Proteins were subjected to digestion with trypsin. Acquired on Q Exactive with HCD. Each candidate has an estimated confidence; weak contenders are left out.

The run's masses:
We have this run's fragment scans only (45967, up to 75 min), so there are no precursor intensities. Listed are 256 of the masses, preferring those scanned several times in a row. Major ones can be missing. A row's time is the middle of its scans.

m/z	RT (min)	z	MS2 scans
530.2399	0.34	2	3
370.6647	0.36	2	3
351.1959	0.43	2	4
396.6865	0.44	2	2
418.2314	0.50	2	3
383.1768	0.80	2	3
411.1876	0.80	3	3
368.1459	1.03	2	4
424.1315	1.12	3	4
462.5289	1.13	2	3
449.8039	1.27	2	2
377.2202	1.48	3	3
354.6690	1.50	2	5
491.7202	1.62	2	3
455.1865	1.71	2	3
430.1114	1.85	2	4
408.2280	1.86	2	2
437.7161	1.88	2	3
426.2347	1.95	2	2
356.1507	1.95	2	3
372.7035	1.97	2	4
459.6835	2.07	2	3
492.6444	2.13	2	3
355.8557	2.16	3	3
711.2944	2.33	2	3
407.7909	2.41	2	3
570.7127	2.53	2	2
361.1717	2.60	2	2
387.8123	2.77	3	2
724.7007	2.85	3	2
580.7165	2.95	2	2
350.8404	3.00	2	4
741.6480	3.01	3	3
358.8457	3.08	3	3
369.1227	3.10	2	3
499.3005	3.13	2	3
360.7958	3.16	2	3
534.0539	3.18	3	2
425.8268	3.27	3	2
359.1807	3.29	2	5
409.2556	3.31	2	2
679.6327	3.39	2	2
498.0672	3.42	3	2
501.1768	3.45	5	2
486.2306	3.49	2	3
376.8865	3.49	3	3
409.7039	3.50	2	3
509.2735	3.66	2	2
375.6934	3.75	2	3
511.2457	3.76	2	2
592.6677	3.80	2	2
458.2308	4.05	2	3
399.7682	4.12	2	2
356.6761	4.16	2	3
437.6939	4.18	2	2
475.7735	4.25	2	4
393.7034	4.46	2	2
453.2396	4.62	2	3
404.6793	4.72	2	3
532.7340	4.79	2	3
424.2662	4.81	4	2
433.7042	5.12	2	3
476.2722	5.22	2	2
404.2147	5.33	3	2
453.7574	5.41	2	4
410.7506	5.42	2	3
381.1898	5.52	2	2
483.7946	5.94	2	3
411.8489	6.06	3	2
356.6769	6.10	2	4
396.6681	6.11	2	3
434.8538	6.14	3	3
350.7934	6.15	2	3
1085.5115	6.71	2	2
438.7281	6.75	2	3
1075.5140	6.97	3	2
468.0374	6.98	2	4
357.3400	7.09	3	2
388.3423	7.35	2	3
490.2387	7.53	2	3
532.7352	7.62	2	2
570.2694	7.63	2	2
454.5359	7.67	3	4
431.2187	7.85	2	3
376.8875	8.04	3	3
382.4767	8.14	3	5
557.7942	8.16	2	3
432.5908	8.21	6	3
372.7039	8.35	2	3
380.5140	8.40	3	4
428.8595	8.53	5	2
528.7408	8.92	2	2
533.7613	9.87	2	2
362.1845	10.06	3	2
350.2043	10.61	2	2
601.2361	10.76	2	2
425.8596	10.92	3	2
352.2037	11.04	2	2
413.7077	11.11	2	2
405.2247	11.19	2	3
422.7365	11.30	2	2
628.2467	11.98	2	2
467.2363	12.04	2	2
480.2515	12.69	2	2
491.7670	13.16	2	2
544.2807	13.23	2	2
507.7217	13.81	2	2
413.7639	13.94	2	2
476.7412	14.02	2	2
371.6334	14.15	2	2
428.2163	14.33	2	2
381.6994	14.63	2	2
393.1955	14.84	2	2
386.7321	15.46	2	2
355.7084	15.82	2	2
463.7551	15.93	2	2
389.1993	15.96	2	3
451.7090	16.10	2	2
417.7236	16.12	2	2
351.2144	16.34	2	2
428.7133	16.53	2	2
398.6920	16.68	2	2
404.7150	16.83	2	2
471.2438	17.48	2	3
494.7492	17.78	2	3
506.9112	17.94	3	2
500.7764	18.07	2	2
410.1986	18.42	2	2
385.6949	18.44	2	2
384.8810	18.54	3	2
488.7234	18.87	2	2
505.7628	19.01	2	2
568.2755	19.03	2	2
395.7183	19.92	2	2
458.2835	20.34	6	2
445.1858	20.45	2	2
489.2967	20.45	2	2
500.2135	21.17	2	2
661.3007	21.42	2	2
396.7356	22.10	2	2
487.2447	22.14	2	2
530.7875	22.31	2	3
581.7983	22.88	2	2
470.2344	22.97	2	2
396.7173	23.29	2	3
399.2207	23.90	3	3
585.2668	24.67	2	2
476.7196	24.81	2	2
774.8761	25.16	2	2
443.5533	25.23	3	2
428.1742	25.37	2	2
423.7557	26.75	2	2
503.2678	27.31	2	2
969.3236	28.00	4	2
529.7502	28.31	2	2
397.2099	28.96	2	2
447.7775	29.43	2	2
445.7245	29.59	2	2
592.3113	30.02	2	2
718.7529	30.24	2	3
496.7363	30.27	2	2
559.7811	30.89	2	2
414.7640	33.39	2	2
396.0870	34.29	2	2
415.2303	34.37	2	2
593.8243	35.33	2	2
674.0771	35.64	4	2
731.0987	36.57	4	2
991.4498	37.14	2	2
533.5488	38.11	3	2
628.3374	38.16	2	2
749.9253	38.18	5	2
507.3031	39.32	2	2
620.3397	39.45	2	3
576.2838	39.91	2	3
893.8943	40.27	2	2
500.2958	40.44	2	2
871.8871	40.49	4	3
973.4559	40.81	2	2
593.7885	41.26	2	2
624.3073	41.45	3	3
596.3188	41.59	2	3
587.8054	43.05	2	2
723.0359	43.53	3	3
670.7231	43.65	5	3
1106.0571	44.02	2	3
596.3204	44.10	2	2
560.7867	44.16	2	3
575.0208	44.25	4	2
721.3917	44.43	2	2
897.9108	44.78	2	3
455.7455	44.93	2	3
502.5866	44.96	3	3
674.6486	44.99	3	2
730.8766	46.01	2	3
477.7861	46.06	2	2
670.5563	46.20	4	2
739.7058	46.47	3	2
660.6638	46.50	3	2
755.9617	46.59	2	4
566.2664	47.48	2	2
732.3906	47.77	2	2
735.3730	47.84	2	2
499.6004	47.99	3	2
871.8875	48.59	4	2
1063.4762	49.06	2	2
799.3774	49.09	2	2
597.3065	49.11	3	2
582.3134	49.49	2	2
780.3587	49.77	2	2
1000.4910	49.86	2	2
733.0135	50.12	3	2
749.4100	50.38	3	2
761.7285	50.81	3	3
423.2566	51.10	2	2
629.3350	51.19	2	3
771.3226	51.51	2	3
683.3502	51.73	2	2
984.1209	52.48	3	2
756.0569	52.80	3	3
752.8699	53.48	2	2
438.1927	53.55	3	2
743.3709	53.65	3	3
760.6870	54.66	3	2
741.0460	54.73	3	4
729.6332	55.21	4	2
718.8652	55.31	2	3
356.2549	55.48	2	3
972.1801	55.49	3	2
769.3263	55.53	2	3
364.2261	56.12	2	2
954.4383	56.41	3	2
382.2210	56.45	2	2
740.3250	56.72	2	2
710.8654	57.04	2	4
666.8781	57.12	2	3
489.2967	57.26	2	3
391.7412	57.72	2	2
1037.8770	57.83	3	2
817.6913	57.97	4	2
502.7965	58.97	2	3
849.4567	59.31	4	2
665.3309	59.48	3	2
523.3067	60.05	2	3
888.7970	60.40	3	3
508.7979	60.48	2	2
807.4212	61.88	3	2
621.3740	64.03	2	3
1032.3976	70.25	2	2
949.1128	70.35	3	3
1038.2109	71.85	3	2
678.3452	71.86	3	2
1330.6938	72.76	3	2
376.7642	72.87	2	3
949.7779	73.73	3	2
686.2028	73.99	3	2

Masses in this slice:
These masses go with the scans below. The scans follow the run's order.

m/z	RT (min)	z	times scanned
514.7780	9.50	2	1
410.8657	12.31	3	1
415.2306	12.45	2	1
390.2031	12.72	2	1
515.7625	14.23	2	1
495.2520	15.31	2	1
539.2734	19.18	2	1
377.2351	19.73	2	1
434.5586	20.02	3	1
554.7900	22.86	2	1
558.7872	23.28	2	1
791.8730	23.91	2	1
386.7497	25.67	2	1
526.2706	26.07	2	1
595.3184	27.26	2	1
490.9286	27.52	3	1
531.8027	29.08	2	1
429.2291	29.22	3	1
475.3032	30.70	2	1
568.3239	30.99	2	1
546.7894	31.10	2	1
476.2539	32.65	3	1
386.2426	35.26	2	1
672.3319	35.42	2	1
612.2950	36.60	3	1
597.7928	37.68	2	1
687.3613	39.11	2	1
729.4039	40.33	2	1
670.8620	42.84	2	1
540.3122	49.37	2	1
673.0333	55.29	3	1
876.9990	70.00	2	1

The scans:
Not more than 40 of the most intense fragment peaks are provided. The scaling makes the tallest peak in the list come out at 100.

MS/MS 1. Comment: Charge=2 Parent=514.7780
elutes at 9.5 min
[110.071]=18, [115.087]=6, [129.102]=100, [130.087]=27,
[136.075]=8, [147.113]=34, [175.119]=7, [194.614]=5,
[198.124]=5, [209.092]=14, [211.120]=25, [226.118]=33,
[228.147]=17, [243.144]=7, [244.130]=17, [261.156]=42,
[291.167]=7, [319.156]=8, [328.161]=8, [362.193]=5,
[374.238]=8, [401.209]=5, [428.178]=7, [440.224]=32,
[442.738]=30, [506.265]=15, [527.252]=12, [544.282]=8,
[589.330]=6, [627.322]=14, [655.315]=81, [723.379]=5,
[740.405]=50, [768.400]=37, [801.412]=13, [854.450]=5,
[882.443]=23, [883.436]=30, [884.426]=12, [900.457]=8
Sequence: ARPDSQINK 0.99
What each peak is: 147.11: y1 +K; 261.16: y2 +N; 374.24: y3 +I; 589.33: y5 +SQ; 801.41: y7 +PD; 401.21: y7^2+; 228.15: b2 +AR; 440.22: b4 +PD; 527.25: b5 +S; 655.32: b6 +Q; 328.16: b6^2+; 768.40: b7 +I; 882.44: b8 +N; 129.10: y1-18; 130.09: y1-17; 243.14: y2-18; 244.13: y2-17; 211.12: b2-17; 319.16: b6-18^2+; 627.32: a6; 740.41: a7; 854.45: a8; 506.27: parent-17^2+; 428.18: int PDSQ

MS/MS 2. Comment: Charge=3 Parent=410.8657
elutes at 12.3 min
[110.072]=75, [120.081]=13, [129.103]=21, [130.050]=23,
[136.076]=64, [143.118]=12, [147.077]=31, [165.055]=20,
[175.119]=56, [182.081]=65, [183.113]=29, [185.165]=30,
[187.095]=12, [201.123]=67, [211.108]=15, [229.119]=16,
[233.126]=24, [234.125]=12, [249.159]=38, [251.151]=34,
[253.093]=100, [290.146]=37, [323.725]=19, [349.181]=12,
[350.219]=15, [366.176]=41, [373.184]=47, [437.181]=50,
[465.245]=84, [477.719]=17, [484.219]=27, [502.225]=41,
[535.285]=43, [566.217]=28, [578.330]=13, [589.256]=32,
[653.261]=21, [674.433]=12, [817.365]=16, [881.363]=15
Sequence: VIHDISEM(ox)DR 0.99
What each peak is: 175.12: y1 +R; 290.15: y2 +D; 437.18: y3 +M(ox); 566.22: y4 +E; 653.26: y5 +S; 881.36: y7 +DI; 350.22: b3 +VIH; 465.25: b4 +D; 233.13: b4^2+; 578.33: b5 +I; 373.18: y3-64; 502.23: y4-64; 589.26: y5-64; 817.37: y7-64; 185.17: a2; 366.18: int IHD; 110.07: imm H

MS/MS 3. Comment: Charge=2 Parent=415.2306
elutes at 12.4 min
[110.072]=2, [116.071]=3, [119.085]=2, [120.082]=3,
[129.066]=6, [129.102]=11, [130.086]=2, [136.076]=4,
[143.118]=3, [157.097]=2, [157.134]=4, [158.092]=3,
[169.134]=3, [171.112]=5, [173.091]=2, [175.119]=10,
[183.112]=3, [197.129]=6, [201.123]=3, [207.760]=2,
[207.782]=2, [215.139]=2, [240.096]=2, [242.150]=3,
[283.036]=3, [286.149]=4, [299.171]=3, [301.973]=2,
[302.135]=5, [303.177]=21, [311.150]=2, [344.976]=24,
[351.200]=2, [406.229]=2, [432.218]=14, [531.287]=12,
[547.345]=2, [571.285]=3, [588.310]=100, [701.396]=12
Sequence: GAIGVEQR 0.95
What each peak is: 175.12: y1 +R; 303.18: y2 +Q; 432.22: y3 +E; 531.29: y4 +V; 588.31: y5 +G; 701.40: y6 +I; 351.20: y6^2+; 129.07: b2 +GA; 242.15: b3 +I; 299.17: b4 +G; 158.09: y1-17; 286.15: y2-17; 571.29: y5-17; 406.23: parent-18^2+; 129.10: int GV-28; 143.12: int IG-28; 157.10: int GV; 171.11: int IG

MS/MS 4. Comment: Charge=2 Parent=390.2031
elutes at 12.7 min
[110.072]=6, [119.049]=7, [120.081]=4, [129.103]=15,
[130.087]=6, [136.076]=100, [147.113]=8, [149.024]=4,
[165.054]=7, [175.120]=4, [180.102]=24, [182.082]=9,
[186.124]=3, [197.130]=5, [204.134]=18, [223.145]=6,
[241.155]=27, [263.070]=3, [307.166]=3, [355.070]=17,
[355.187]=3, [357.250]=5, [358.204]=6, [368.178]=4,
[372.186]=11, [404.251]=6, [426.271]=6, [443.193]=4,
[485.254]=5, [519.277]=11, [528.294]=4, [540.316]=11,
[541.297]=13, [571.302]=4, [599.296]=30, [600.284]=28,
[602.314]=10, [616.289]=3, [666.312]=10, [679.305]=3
Sequence: LM(ox)DSIGK 0.90
What each peak is: 147.11: y1 +K; 204.13: y2 +G; 404.25: y4 +SI; 519.28: y5 +D; 666.31: y6 +M(ox); 129.10: y1-18; 130.09: y1-17; 186.12: y2-18; 602.31: y6-64; 197.13: b2-64; 358.20: parent-64^2+

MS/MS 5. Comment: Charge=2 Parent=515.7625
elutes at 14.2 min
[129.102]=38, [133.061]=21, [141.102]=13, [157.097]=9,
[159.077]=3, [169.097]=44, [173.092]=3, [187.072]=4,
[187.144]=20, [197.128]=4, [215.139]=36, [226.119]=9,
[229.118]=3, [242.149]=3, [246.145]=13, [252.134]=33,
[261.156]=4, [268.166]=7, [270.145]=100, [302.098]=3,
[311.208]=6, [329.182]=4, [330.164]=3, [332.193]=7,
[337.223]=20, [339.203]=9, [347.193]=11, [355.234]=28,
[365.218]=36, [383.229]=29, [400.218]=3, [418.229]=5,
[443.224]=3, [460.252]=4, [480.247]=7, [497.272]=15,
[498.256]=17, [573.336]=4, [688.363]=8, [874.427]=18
Sequence: GVGEDIQAGGK 0.99
What each peak is: 261.16: y3 +GGK; 332.19: y4 +A; 460.25: y5 +Q; 573.34: y6 +I; 688.36: y7 +D; 874.43: y9 +GE; 157.10: b2 +GV; 443.22: y5-17; 129.10: a2

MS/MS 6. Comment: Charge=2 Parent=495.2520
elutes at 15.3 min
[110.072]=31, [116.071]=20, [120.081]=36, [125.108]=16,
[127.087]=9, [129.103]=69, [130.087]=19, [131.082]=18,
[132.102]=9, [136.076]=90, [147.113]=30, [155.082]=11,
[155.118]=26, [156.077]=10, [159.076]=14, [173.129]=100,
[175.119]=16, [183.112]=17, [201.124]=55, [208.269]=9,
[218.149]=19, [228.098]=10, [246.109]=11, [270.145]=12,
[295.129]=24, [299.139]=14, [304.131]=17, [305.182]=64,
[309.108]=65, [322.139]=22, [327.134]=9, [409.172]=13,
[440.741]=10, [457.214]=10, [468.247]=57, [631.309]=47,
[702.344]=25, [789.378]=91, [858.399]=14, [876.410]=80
Sequence: LSSAYYSAK 0.99
What each peak is: 147.11: y1 +K; 218.15: y2 +A; 305.18: y3 +S; 468.25: y4 +Y; 631.31: y5 +Y; 702.34: y6 +A; 789.38: y7 +S; 876.41: y8 +S; 201.12: b2 +LS; 129.10: y1-18; 130.09: y1-17; 858.40: y8-18; 183.11: b2-18; 270.15: b3-18; 173.13: a2; 131.08: int SA-28; 159.08: int SA; 228.10: int SSA-18; 246.11: int SSA; 299.14: int YY-28; 304.13: int SAY-18; 322.14: int SAY; 327.13: int YY; 409.17: int SSAY; 136.08: imm Y

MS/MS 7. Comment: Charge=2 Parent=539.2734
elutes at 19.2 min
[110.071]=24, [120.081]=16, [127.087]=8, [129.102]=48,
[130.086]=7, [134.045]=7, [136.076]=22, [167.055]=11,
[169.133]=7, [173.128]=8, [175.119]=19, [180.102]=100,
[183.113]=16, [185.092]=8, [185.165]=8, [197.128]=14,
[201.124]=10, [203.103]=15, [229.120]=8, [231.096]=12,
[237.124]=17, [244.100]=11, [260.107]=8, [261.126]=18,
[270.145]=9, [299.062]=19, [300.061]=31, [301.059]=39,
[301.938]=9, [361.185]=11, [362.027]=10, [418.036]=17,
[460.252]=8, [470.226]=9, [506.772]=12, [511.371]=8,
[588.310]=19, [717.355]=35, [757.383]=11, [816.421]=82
Sequence: LM(ox)VEQVGER at M+1 0.99
What each peak is: 175.12: y1 +R; 361.19: y3 +GE; 460.25: y4 +V; 588.31: y5 +Q; 717.36: y6 +E; 816.42: y7 +V; 261.13: b2 +LM(ox); 197.13: b2-64; 506.77: parent-64^2+

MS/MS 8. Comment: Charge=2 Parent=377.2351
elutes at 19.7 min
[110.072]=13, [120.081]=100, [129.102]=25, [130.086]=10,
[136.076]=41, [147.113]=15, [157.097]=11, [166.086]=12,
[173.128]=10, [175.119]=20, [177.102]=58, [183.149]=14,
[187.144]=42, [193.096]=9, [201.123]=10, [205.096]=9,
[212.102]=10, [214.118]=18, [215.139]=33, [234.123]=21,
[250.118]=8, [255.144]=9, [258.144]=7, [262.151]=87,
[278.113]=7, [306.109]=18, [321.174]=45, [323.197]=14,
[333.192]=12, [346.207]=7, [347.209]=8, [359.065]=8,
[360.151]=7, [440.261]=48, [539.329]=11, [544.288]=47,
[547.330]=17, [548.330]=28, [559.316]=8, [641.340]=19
Sequence: TLVPAPR 0.40
What each peak is: 175.12: y1 +R; 440.26: y4 +PAP; 539.33: y5 +V; 215.14: b2 +TL; 255.14: y2-17; 187.14: a2

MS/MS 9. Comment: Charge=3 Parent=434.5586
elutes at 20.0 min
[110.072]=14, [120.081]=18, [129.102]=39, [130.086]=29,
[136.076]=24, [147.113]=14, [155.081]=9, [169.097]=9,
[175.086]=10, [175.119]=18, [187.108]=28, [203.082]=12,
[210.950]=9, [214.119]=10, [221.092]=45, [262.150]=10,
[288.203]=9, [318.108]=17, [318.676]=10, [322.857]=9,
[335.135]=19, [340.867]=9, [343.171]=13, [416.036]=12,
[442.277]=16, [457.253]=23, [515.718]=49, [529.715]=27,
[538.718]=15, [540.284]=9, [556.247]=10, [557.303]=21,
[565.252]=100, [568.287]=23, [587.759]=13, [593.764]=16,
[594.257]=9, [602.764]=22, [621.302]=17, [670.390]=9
Sequence: GREPQLDAM(ox)LR 0.90
What each peak is: 175.12: y1 +R; 288.20: y2 +L; 621.30: y5 +DAM(ox); 343.17: b3 +GRE; 568.29: b5 +PQ; 442.28: y4-64; 557.30: y5-64; 670.39: y6-64

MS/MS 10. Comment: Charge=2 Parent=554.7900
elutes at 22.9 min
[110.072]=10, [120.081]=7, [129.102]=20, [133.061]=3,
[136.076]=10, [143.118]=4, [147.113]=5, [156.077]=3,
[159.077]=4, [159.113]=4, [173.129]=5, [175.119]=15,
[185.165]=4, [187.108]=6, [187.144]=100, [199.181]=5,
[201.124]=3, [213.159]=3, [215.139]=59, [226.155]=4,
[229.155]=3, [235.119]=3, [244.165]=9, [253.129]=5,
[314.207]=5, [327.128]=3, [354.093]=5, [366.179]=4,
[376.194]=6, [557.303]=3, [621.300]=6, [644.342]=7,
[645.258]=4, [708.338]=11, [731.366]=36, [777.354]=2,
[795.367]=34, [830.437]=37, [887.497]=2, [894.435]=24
Sequence: TLVSSAM(ox)IDR 0.99
What each peak is: 175.12: y1 +R; 621.30: y5; 708.34: y6 +S; 795.37: y7 +S; 894.44: y8 +V; 215.14: b2 +TL; 314.21: b3 +V; 557.30: y5-64; 731.37: y7-64; 777.35: y7-18; 830.44: y8-64; 187.14: a2; 159.08: int SA; 159.11: int VS-28; 185.17: int LV-28; 187.11: int VS; 213.16: int LV

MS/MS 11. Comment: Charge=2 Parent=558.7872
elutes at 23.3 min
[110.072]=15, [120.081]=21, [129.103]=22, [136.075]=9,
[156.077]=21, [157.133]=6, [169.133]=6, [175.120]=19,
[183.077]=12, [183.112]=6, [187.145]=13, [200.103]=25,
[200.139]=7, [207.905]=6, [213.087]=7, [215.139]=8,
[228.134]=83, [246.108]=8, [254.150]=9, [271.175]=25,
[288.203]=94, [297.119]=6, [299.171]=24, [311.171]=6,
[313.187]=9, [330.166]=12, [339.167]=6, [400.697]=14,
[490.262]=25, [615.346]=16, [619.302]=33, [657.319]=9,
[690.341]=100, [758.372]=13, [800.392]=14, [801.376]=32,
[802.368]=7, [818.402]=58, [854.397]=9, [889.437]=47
Sequence: GGLAQAESDLR 0.99
What each peak is: 175.12: y1 +R; 288.20: y2 +L; 490.26: y4 +SD; 619.30: y5 +E; 690.34: y6 +A; 818.40: y7 +Q; 889.44: y8 +A; 228.13: b3 +GGL; 299.17: b4 +A; 271.18: y2-17; 800.39: y7-18; 801.38: y7-17; 400.70: y7-18^2+; 200.14: a3; 200.10: int AQ; 313.19: int LAQ

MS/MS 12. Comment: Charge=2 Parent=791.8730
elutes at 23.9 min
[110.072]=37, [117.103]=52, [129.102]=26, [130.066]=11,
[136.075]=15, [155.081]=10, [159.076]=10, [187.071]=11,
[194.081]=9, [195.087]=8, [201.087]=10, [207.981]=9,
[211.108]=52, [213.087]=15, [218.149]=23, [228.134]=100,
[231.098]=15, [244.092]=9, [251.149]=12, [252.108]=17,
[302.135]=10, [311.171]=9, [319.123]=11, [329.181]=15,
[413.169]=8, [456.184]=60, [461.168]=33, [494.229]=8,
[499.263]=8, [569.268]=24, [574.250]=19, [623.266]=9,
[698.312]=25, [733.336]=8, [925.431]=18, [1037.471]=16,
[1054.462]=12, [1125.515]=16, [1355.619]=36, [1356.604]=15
Sequence: VQTEAENLELHNEG 0.99
What each peak is: 319.12: y3 +NEG; 456.18: y4 +H; 569.27: y5 +L; 698.31: y6 +E; 925.43: y8 +NL; 1054.46: y9 +E; 1125.52: y10 +A; 1355.62: y12 +TE; 228.13: b2 +VQ; 329.18: b3 +T; 187.07: y2-18; 1037.47: y9-17; 733.34: y13-18^2+; 211.11: b2-17; 311.17: b3-18; 201.09: int EA; 213.09: int TE-18; 231.10: int TE; 244.09: int EN; 251.15: int LH; 252.11: int HN; 302.14: int TEA; 110.07: imm H

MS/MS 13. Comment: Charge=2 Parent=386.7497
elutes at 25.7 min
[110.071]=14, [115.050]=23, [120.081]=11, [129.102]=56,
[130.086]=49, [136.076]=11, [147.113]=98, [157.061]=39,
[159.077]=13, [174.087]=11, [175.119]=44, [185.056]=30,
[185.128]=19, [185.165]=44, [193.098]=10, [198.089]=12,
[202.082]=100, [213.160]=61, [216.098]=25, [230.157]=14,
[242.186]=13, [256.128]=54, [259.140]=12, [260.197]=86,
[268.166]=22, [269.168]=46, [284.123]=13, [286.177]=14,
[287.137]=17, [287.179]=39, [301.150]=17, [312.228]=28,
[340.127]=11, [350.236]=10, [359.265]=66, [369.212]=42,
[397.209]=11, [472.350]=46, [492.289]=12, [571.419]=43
Sequence: SNVLVLK 0.99
What each peak is: 147.11: y1 +K; 260.20: y2 +L; 359.27: y3 +V; 472.35: y4 +L; 571.42: y5 +V; 202.08: b2 +SN; 301.15: b3 +V; 129.10: y1-18; 130.09: y1-17; 242.19: y2-18; 185.06: b2-17; 284.12: b3-17; 397.21: b4-17; 174.09: a2; 185.17: int VL-28; 213.16: int VL; 312.23: int VLV

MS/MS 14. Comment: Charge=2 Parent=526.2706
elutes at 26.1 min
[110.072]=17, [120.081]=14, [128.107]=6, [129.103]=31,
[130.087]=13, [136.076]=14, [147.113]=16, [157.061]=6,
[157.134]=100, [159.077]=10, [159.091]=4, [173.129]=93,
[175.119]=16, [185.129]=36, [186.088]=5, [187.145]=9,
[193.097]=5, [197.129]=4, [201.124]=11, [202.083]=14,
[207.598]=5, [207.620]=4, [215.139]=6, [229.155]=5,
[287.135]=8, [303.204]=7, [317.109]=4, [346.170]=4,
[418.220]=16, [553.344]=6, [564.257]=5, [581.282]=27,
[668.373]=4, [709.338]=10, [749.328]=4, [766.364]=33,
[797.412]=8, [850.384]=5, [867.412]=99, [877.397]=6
Sequence: AITGQYGWR 0.99
What each peak is: 175.12: y1 +R; 418.22: y3 +GW; 581.28: y4 +Y; 709.34: y5 +Q; 766.36: y6 +G; 867.41: y7 +T; 185.13: b2 +AI; 564.26: y4-17; 850.38: y7-17; 157.13: a2; 159.08: int TG; 186.09: int GQ; 187.15: int IT-28; 197.13: int IT-18; 215.14: int IT; 287.14: int TGQ; 136.08: imm Y; 159.09: imm W

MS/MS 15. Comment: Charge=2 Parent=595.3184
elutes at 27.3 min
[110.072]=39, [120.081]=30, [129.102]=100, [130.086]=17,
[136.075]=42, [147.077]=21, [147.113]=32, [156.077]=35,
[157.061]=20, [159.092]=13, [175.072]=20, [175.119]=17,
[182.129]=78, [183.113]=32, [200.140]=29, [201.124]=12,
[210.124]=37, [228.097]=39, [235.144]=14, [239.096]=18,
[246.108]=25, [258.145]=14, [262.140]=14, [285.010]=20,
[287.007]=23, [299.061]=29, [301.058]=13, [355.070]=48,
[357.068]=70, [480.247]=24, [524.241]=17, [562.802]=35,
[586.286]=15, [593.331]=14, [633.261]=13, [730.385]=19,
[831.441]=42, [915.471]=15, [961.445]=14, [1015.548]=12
Sequence: SSAITHLAFDK 0.99
What each peak is: 147.11: y1 +K; 262.14: y2 +D; 480.25: y4 +AF; 593.33: y5 +L; 730.39: y6 +H; 831.44: y7 +T; 175.07: b2 +SS; 246.11: b3 +A; 129.10: y1-18; 130.09: y1-17; 157.06: b2-18; 228.10: b3-18; 147.08: a2; 110.07: imm H; 120.08: imm F

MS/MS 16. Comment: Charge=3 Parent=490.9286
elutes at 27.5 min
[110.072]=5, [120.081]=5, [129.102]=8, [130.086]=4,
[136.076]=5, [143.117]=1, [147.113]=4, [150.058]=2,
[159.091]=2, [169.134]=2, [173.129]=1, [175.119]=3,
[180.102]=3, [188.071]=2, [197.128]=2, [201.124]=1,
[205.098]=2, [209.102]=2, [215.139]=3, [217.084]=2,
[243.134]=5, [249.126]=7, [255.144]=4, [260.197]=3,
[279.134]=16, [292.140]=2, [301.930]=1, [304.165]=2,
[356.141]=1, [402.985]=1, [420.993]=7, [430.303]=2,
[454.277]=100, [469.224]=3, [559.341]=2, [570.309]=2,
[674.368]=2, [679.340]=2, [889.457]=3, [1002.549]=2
Sequence: IM(ox)AHLSQDEGLLK 0.99
What each peak is: 147.11: y1 +K; 260.20: y2 +L; 430.30: y4 +GL; 559.34: y5 +E; 674.37: y6 +D; 889.46: y8 +SQ; 1002.55: y9 +L; 570.31: y10^2+ +H; 679.34: y12^2+ +M(ox)A; 469.22: b4; 129.10: y1-18; 130.09: y1-17; 197.13: b2-64; 304.17: a3; 110.07: imm H

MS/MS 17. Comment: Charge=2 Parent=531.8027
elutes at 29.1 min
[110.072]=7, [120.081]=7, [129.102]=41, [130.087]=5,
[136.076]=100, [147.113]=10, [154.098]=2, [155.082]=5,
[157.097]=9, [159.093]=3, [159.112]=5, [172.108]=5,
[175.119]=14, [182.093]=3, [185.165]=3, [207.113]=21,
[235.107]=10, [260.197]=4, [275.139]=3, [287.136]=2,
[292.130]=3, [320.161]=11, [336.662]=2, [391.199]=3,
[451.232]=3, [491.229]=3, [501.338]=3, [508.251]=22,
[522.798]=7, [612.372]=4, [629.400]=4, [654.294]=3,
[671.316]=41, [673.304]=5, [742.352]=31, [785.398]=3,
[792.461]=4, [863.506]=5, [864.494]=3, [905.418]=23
Sequence: QAAYQQLLK 0.99
What each peak is: 147.11: y1 +K; 260.20: y2 +L; 501.34: y4 +QL; 629.40: y5 +Q; 792.46: y6 +Y; 863.51: y7 +A; 129.10: y1-18; 130.09: y1-17; 612.37: y5-17; 182.09: b2-18; 785.40: b7-18; 172.11: a2; 522.80: parent-18^2+; 491.23: int AYQQ; 136.08: imm Y

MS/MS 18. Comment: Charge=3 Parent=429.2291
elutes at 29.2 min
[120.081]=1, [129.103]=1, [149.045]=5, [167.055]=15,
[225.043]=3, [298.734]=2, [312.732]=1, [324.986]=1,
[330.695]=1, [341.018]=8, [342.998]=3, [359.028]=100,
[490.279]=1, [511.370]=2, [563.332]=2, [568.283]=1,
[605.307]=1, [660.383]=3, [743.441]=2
Sequence: GREPQLDAMLR 0.90
What each peak is: 490.28: y4; 605.31: y5 +D; 568.28: b5

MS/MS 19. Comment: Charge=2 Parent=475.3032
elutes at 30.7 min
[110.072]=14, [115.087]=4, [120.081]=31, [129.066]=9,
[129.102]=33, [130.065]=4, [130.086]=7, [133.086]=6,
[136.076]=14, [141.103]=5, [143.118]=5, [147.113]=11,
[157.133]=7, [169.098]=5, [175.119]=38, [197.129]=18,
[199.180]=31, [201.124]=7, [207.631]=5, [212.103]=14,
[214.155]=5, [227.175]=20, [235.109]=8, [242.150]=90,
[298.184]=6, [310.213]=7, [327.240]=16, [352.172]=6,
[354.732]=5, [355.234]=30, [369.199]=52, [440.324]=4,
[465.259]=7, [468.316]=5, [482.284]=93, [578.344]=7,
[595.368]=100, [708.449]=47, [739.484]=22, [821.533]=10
Sequence: GALLILGHR 0.99
What each peak is: 175.12: y1 +R; 369.20: y3 +GH; 482.28: y4 +L; 595.37: y5 +I; 298.18: y5^2+; 708.45: y6 +L; 354.73: y6^2+; 821.53: y7 +L; 129.07: b2 +GA; 242.15: b3 +L; 355.23: b4 +L; 468.32: b5 +I; 352.17: y3-17; 465.26: y4-17; 578.34: y5-17; 214.16: a3; 327.24: a4; 440.32: a5; 199.18: int LL-28; 227.18: int LL; 110.07: imm H

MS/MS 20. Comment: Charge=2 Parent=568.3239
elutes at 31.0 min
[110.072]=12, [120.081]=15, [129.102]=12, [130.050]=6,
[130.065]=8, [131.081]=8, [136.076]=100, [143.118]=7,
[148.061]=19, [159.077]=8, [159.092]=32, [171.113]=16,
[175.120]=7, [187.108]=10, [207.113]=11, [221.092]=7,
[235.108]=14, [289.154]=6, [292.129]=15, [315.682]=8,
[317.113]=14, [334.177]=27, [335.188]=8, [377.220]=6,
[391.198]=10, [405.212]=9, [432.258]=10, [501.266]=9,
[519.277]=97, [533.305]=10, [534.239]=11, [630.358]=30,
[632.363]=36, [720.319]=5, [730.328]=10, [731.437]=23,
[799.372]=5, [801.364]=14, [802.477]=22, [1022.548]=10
Sequence: LGYAVIPSSTK 0.99
What each peak is: 335.19: y3 +STK; 519.28: y5 +PS; 632.36: y6 +I; 731.44: y7 +V; 802.48: y8 +A; 1022.55: y10 +GY; 171.11: b2 +LG; 334.18: b3 +Y; 405.21: b4 +A; 129.10: y1-18; 501.27: y5-18; 143.12: a2; 377.22: a4; 207.11: int YA-28; 221.09: int GY; 235.11: int YA; 292.13: int GYA; 391.20: int GYAV; 136.08: imm Y

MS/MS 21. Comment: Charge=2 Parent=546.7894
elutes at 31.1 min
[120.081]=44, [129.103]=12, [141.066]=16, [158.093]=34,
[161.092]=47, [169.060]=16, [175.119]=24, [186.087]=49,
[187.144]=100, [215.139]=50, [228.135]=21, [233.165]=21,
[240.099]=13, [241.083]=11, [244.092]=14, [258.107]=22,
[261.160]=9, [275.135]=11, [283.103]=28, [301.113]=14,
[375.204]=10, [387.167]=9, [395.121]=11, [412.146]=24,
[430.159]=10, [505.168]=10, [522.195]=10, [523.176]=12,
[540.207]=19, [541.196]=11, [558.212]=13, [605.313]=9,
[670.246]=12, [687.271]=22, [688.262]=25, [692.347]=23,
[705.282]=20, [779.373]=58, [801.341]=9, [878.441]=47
Compared with scan 10, the neutral mass is about 16.00 Da lighter. Shared peaks include that scan's b2 and y1. Shifted by that mass: scan 10's y5 to 605.31, y6 to 692.35, y7 to 779.37, y8 to 878.44.
Sequence: TLVSSAMIDR 0.99
What each peak is: 175.12: y1 +R; 605.31: y5; 692.35: y6 +S; 779.37: y7 +S; 878.44: y8 +V; 215.14: b2 +TL; 158.09: y1-17; 187.14: a2

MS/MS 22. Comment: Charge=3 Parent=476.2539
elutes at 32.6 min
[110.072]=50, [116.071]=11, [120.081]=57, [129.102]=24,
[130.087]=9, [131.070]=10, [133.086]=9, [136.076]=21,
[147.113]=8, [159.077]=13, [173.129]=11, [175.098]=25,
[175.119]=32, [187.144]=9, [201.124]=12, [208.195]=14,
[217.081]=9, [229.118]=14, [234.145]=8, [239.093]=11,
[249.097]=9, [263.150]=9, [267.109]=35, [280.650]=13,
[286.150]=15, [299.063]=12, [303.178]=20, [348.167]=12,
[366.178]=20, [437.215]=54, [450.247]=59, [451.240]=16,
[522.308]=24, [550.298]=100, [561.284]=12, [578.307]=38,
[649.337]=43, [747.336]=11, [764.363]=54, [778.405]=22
Sequence: HEVALIDAQFQR 0.99
What each peak is: 175.12: y1 +R; 303.18: y2 +Q; 450.25: y3 +F; 578.31: y4 +Q; 649.34: y5 +A; 764.36: y6 +D; 267.11: b2 +HE; 366.18: b3 +V; 437.22: b4 +A; 550.30: b5 +L; 778.41: b7 +ID; 286.15: y2-17; 561.28: y4-17; 747.34: y6-17; 249.10: b2-18; 348.17: b3-18; 201.12: int EV-28; 229.12: int EV; 110.07: imm H; 120.08: imm F

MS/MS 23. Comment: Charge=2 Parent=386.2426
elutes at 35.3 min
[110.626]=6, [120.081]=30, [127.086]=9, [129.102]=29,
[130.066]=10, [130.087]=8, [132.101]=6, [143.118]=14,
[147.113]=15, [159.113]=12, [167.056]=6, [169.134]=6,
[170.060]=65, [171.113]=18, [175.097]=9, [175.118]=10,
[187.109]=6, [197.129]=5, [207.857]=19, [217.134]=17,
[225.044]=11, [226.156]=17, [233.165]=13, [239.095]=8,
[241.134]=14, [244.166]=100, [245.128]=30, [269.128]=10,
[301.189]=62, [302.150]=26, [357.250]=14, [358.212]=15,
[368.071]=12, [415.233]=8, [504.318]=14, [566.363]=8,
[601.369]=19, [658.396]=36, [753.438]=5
Sequence: LGPFLPK 0.99
What each peak is: 147.11: y1 +K; 244.17: y2 +P; 357.25: y3 +L; 504.32: y4 +F; 601.37: y5 +P; 301.19: y5^2+; 658.40: y6 +G; 171.11: b2 +LG; 415.23: b4 +PF; 129.10: y1-18; 130.09: y1-17; 226.16: y2-18; 143.12: a2; 217.13: int PF-28; 245.13: int PF; 302.15: int GPF; 358.21: int PFL; 120.08: imm F

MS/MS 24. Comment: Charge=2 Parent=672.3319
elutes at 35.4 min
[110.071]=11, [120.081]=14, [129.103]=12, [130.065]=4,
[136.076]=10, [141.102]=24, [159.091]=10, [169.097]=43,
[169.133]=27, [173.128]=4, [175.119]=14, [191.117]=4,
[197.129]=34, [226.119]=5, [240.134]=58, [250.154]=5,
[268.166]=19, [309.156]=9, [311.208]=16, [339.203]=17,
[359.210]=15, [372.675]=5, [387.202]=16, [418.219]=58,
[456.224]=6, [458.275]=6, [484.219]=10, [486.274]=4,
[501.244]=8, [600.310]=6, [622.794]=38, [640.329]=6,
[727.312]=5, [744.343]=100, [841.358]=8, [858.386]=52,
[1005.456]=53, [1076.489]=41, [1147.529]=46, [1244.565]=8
Sequence: VPAAFNPNDGWR 0.99
What each peak is: 175.12: y1 +R; 418.22: y3 +GW; 744.34: y6 +PND; 372.68: y6^2+; 858.39: y7 +N; 1005.46: y8 +F; 1076.49: y9 +A; 1147.53: y10 +A; 622.79: y11^2+ +P; 197.13: b2 +VP; 268.17: b3 +A; 339.20: b4 +A; 486.27: b5 +F; 600.31: b6 +N; 727.31: y6-17; 841.36: y7-17; 250.15: b3-18; 169.13: a2; 311.21: a4; 458.28: a5; 141.10: int PA-28; 169.10: int PA; 240.13: int PAA; 387.20: int PAAF; 501.24: int PAAFN; 120.08: imm F; 159.09: imm W

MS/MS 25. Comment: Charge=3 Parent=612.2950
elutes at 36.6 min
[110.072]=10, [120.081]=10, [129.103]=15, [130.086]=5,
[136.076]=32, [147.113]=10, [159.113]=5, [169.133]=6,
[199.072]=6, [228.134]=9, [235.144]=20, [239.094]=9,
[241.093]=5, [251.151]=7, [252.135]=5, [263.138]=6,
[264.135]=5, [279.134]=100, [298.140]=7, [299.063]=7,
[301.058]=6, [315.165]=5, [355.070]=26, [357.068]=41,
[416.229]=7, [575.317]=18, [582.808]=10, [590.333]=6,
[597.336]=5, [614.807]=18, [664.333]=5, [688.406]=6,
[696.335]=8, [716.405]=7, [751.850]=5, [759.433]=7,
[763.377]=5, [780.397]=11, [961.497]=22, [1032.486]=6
Sequence: ESVQYPVDHPEM(ox)FLK 0.90
What each peak is: 147.11: y1 +K; 780.40: y6; 1032.49: y8 +DH; 614.81: y10^2+ +PV; 696.34: y11^2+ +Y; 129.10: y1-18; 130.09: y1-17; 763.38: y6-17; 582.81: y10-64^2+; 751.85: y12-17^2+; 199.07: b2-18; 298.14: b3-18; 315.17: int SVQ; 110.07: imm H; 120.08: imm F; 136.08: imm Y

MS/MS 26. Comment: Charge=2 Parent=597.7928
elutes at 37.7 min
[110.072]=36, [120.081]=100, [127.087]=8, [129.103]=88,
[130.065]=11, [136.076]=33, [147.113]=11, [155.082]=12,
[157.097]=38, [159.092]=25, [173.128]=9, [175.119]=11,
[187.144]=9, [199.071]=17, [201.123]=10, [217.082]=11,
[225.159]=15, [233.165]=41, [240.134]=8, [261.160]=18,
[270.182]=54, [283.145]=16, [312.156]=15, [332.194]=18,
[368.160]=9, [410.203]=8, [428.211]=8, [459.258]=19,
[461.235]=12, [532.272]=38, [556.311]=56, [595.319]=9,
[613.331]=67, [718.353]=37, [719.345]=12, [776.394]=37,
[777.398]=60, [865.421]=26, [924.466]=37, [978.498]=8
Sequence: ESIFWAEGGAK 0.99
What each peak is: 147.11: y1 +K; 332.19: y4 +GGA; 461.24: y5 +E; 532.27: y6 +A; 718.35: y7 +W; 865.42: y8 +F; 978.50: y9 +I; 217.08: b2 +ES; 129.10: y1-18; 201.12: y2-17; 199.07: b2-18; 312.16: b3-18; 120.08: imm F; 159.09: imm W

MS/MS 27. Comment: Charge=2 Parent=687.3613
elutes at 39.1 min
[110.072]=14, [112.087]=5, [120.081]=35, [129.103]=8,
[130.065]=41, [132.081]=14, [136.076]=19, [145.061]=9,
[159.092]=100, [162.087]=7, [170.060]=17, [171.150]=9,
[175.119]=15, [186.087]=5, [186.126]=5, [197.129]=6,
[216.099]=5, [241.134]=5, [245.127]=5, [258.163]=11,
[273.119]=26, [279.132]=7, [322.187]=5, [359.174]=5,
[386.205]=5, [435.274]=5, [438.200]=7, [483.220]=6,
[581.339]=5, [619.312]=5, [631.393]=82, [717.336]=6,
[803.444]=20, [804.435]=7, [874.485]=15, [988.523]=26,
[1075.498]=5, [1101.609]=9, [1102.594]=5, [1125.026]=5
Sequence: SGQLNAGDPVLFR 0.99
What each peak is: 175.12: y1 +R; 322.19: y2 +F; 435.27: y3 +L; 631.39: y5 +PV; 803.44: y7 +GD; 874.49: y8 +A; 988.52: y9 +N; 1101.61: y10 +L; 145.06: b2 +SG; 273.12: b3 +Q; 386.21: b4 +L; 483.22: b5-17; 245.13: a3; 186.09: int GQ; 197.13: int PV; 112.09: imm R-17; 120.08: imm F

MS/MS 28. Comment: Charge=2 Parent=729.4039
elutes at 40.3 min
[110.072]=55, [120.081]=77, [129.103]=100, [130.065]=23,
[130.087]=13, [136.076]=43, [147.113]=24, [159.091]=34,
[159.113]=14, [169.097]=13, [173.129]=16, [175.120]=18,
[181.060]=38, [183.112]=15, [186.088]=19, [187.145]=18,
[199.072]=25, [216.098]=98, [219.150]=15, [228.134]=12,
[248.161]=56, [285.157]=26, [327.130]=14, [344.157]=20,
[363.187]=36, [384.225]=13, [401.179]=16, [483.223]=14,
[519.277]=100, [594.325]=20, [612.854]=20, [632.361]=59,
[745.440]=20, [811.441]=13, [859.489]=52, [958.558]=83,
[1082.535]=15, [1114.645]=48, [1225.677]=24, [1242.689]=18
Sequence: SQQGVVNLIGVDTK 0.99
What each peak is: 147.11: y1 +K; 248.16: y2 +T; 363.19: y3 +D; 519.28: y5 +GV; 632.36: y6 +I; 745.44: y7 +L; 859.49: y8 +N; 958.56: y9 +V; 1114.65: y11 +GV; 216.10: b2 +SQ; 344.16: b3 +Q; 401.18: b4 +G; 129.10: y1-18; 130.09: y1-17; 1225.68: y12-17; 612.85: y12-18^2+; 199.07: b2-17; 327.13: b3-17; 483.22: b5-17; 186.09: int QG; 228.13: int NL; 285.16: int QGV; 384.23: int QGVV

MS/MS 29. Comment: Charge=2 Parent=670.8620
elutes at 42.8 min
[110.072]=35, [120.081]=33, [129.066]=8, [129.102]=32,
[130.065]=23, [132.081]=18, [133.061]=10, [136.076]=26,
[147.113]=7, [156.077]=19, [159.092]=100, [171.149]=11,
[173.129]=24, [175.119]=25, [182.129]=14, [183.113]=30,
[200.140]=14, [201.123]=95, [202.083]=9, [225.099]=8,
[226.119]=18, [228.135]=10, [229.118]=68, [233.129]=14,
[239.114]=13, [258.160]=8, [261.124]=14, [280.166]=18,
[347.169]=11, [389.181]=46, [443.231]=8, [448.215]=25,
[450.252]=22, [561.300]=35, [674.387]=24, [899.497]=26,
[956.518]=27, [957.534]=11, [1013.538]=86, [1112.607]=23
Sequence: DIVGGPQLLTGDR 0.99
What each peak is: 175.12: y1 +R; 347.17: y3 +GD; 448.22: y4 +T; 561.30: y5 +L; 674.39: y6 +L; 899.50: y8 +PQ; 450.25: y8^2+; 956.52: y9 +G; 1013.54: y10 +G; 1112.61: y11 +V; 229.12: b2 +DI; 201.12: a2; 226.12: int PQ

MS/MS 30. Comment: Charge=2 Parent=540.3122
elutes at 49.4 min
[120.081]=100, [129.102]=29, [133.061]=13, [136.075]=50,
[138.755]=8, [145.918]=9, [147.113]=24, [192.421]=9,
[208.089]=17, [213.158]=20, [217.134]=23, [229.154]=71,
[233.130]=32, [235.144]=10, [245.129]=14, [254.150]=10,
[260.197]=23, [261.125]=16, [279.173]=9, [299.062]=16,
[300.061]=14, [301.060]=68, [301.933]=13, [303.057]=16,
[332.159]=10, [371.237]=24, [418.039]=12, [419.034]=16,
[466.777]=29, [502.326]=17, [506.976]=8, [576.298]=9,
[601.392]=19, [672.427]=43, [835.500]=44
Sequence: FPYAVLEIK 0.99
What each peak is: 147.11: y1 +K; 260.20: y2 +I; 502.33: y4 +LE; 601.39: y5 +V; 672.43: y6 +A; 835.50: y7 +Y; 466.78: y8^2+ +P; 245.13: b2 +FP; 129.10: y1-18; 217.13: a2; 213.16: int VL; 233.13: int PY-28; 261.13: int PY; 332.16: int PYA; 120.08: imm F; 136.08: imm Y

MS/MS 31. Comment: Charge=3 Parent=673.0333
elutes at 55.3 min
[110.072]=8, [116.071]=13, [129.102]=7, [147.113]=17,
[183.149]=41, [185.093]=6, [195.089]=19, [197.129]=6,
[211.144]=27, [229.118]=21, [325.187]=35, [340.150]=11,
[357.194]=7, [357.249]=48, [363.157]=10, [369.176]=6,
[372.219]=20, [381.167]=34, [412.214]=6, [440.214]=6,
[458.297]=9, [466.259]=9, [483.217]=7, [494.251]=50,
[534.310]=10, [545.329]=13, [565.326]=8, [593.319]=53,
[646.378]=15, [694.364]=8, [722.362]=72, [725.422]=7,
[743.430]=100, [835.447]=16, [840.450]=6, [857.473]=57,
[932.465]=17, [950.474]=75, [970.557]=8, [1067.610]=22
Sequence: HGWIVEIDPLNPTSTPIK 0.99
What each peak is: 147.11: y1 +K; 357.25: y3 +PI; 458.30: y4 +T; 545.33: y5 +S; 646.38: y6 +T; 743.43: y7 +P; 372.22: y7^2+; 857.47: y8 +N; 970.56: y9 +L; 1067.61: y10 +P; 534.31: y10^2+; 195.09: b2 +HG; 381.17: b3 +W; 494.25: b4 +I; 593.32: b5 +V; 722.36: b6 +E; 835.45: b7 +I; 950.47: b8 +D; 129.10: y1-18; 725.42: y7-18; 840.45: y8-17; 363.16: b3-18; 932.47: b8-18; 466.26: a4; 565.33: a5; 694.36: a6; 183.15: int PL-28; 211.14: int PL; 229.12: int VE; 325.19: int PLN; 357.19: int GWI; 440.21: int DPLN; 110.07: imm H

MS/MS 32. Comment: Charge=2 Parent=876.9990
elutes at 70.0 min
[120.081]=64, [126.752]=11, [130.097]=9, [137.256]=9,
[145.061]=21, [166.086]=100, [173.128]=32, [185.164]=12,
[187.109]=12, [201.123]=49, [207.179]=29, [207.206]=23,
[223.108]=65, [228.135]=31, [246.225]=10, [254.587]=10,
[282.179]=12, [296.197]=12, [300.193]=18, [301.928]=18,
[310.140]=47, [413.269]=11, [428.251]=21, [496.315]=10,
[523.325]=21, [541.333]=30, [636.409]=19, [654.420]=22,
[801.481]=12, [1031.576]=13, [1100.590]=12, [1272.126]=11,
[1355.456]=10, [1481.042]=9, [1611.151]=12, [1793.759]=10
Sequence: SIVQLLFETSLLVSGF 0.99
What each peak is: 166.09: y1 +F; 223.11: y2 +G; 310.14: y3 +S; 201.12: b2 +SI; 300.19: b3 +V; 428.25: b4 +Q; 541.33: b5 +L; 654.42: b6 +L; 801.48: b7 +F; 1031.58: b9 +ET; 282.18: b3-18; 523.33: b5-18; 636.41: b6-18; 1100.59: b10-18; 173.13: a2; 145.06: int SG; 187.11: int VS; 228.14: int VQ; 120.08: imm F

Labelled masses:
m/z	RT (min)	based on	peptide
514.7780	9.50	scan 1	ARPDSQINK
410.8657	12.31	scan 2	VIHDISEM(ox)DR
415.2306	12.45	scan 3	GAIGVEQR
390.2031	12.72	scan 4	LM(ox)DSIGK
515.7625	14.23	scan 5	GVGEDIQAGGK
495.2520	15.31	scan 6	LSSAYYSAK
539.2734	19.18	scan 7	LM(ox)VEQVGER at M+1
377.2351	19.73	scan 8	TLVPAPR (only a guess)
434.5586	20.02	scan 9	GREPQLDAM(ox)LR
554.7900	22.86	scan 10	TLVSSAM(ox)IDR
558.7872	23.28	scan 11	GGLAQAESDLR
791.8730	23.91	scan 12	VQTEAENLELHNEG
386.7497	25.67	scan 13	SNVLVLK
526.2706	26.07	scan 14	AITGQYGWR
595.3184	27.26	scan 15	SSAITHLAFDK
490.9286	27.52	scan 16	IM(ox)AHLSQDEGLLK
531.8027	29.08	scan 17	QAAYQQLLK
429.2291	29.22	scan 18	GREPQLDAMLR
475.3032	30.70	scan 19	GALLILGHR
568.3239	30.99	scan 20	LGYAVIPSSTK
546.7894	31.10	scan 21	TLVSSAMIDR
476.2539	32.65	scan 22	HEVALIDAQFQR
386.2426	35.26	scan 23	LGPFLPK
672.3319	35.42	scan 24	VPAAFNPNDGWR
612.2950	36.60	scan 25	ESVQYPVDHPEM(ox)FLK
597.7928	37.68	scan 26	ESIFWAEGGAK
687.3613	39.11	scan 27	SGQLNAGDPVLFR
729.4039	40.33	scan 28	SQQGVVNLIGVDTK
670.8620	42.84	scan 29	DIVGGPQLLTGDR
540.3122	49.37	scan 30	FPYAVLEIK
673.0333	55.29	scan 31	HGWIVEIDPLNPTSTPIK
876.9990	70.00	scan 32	SIVQLLFETSLLVSGF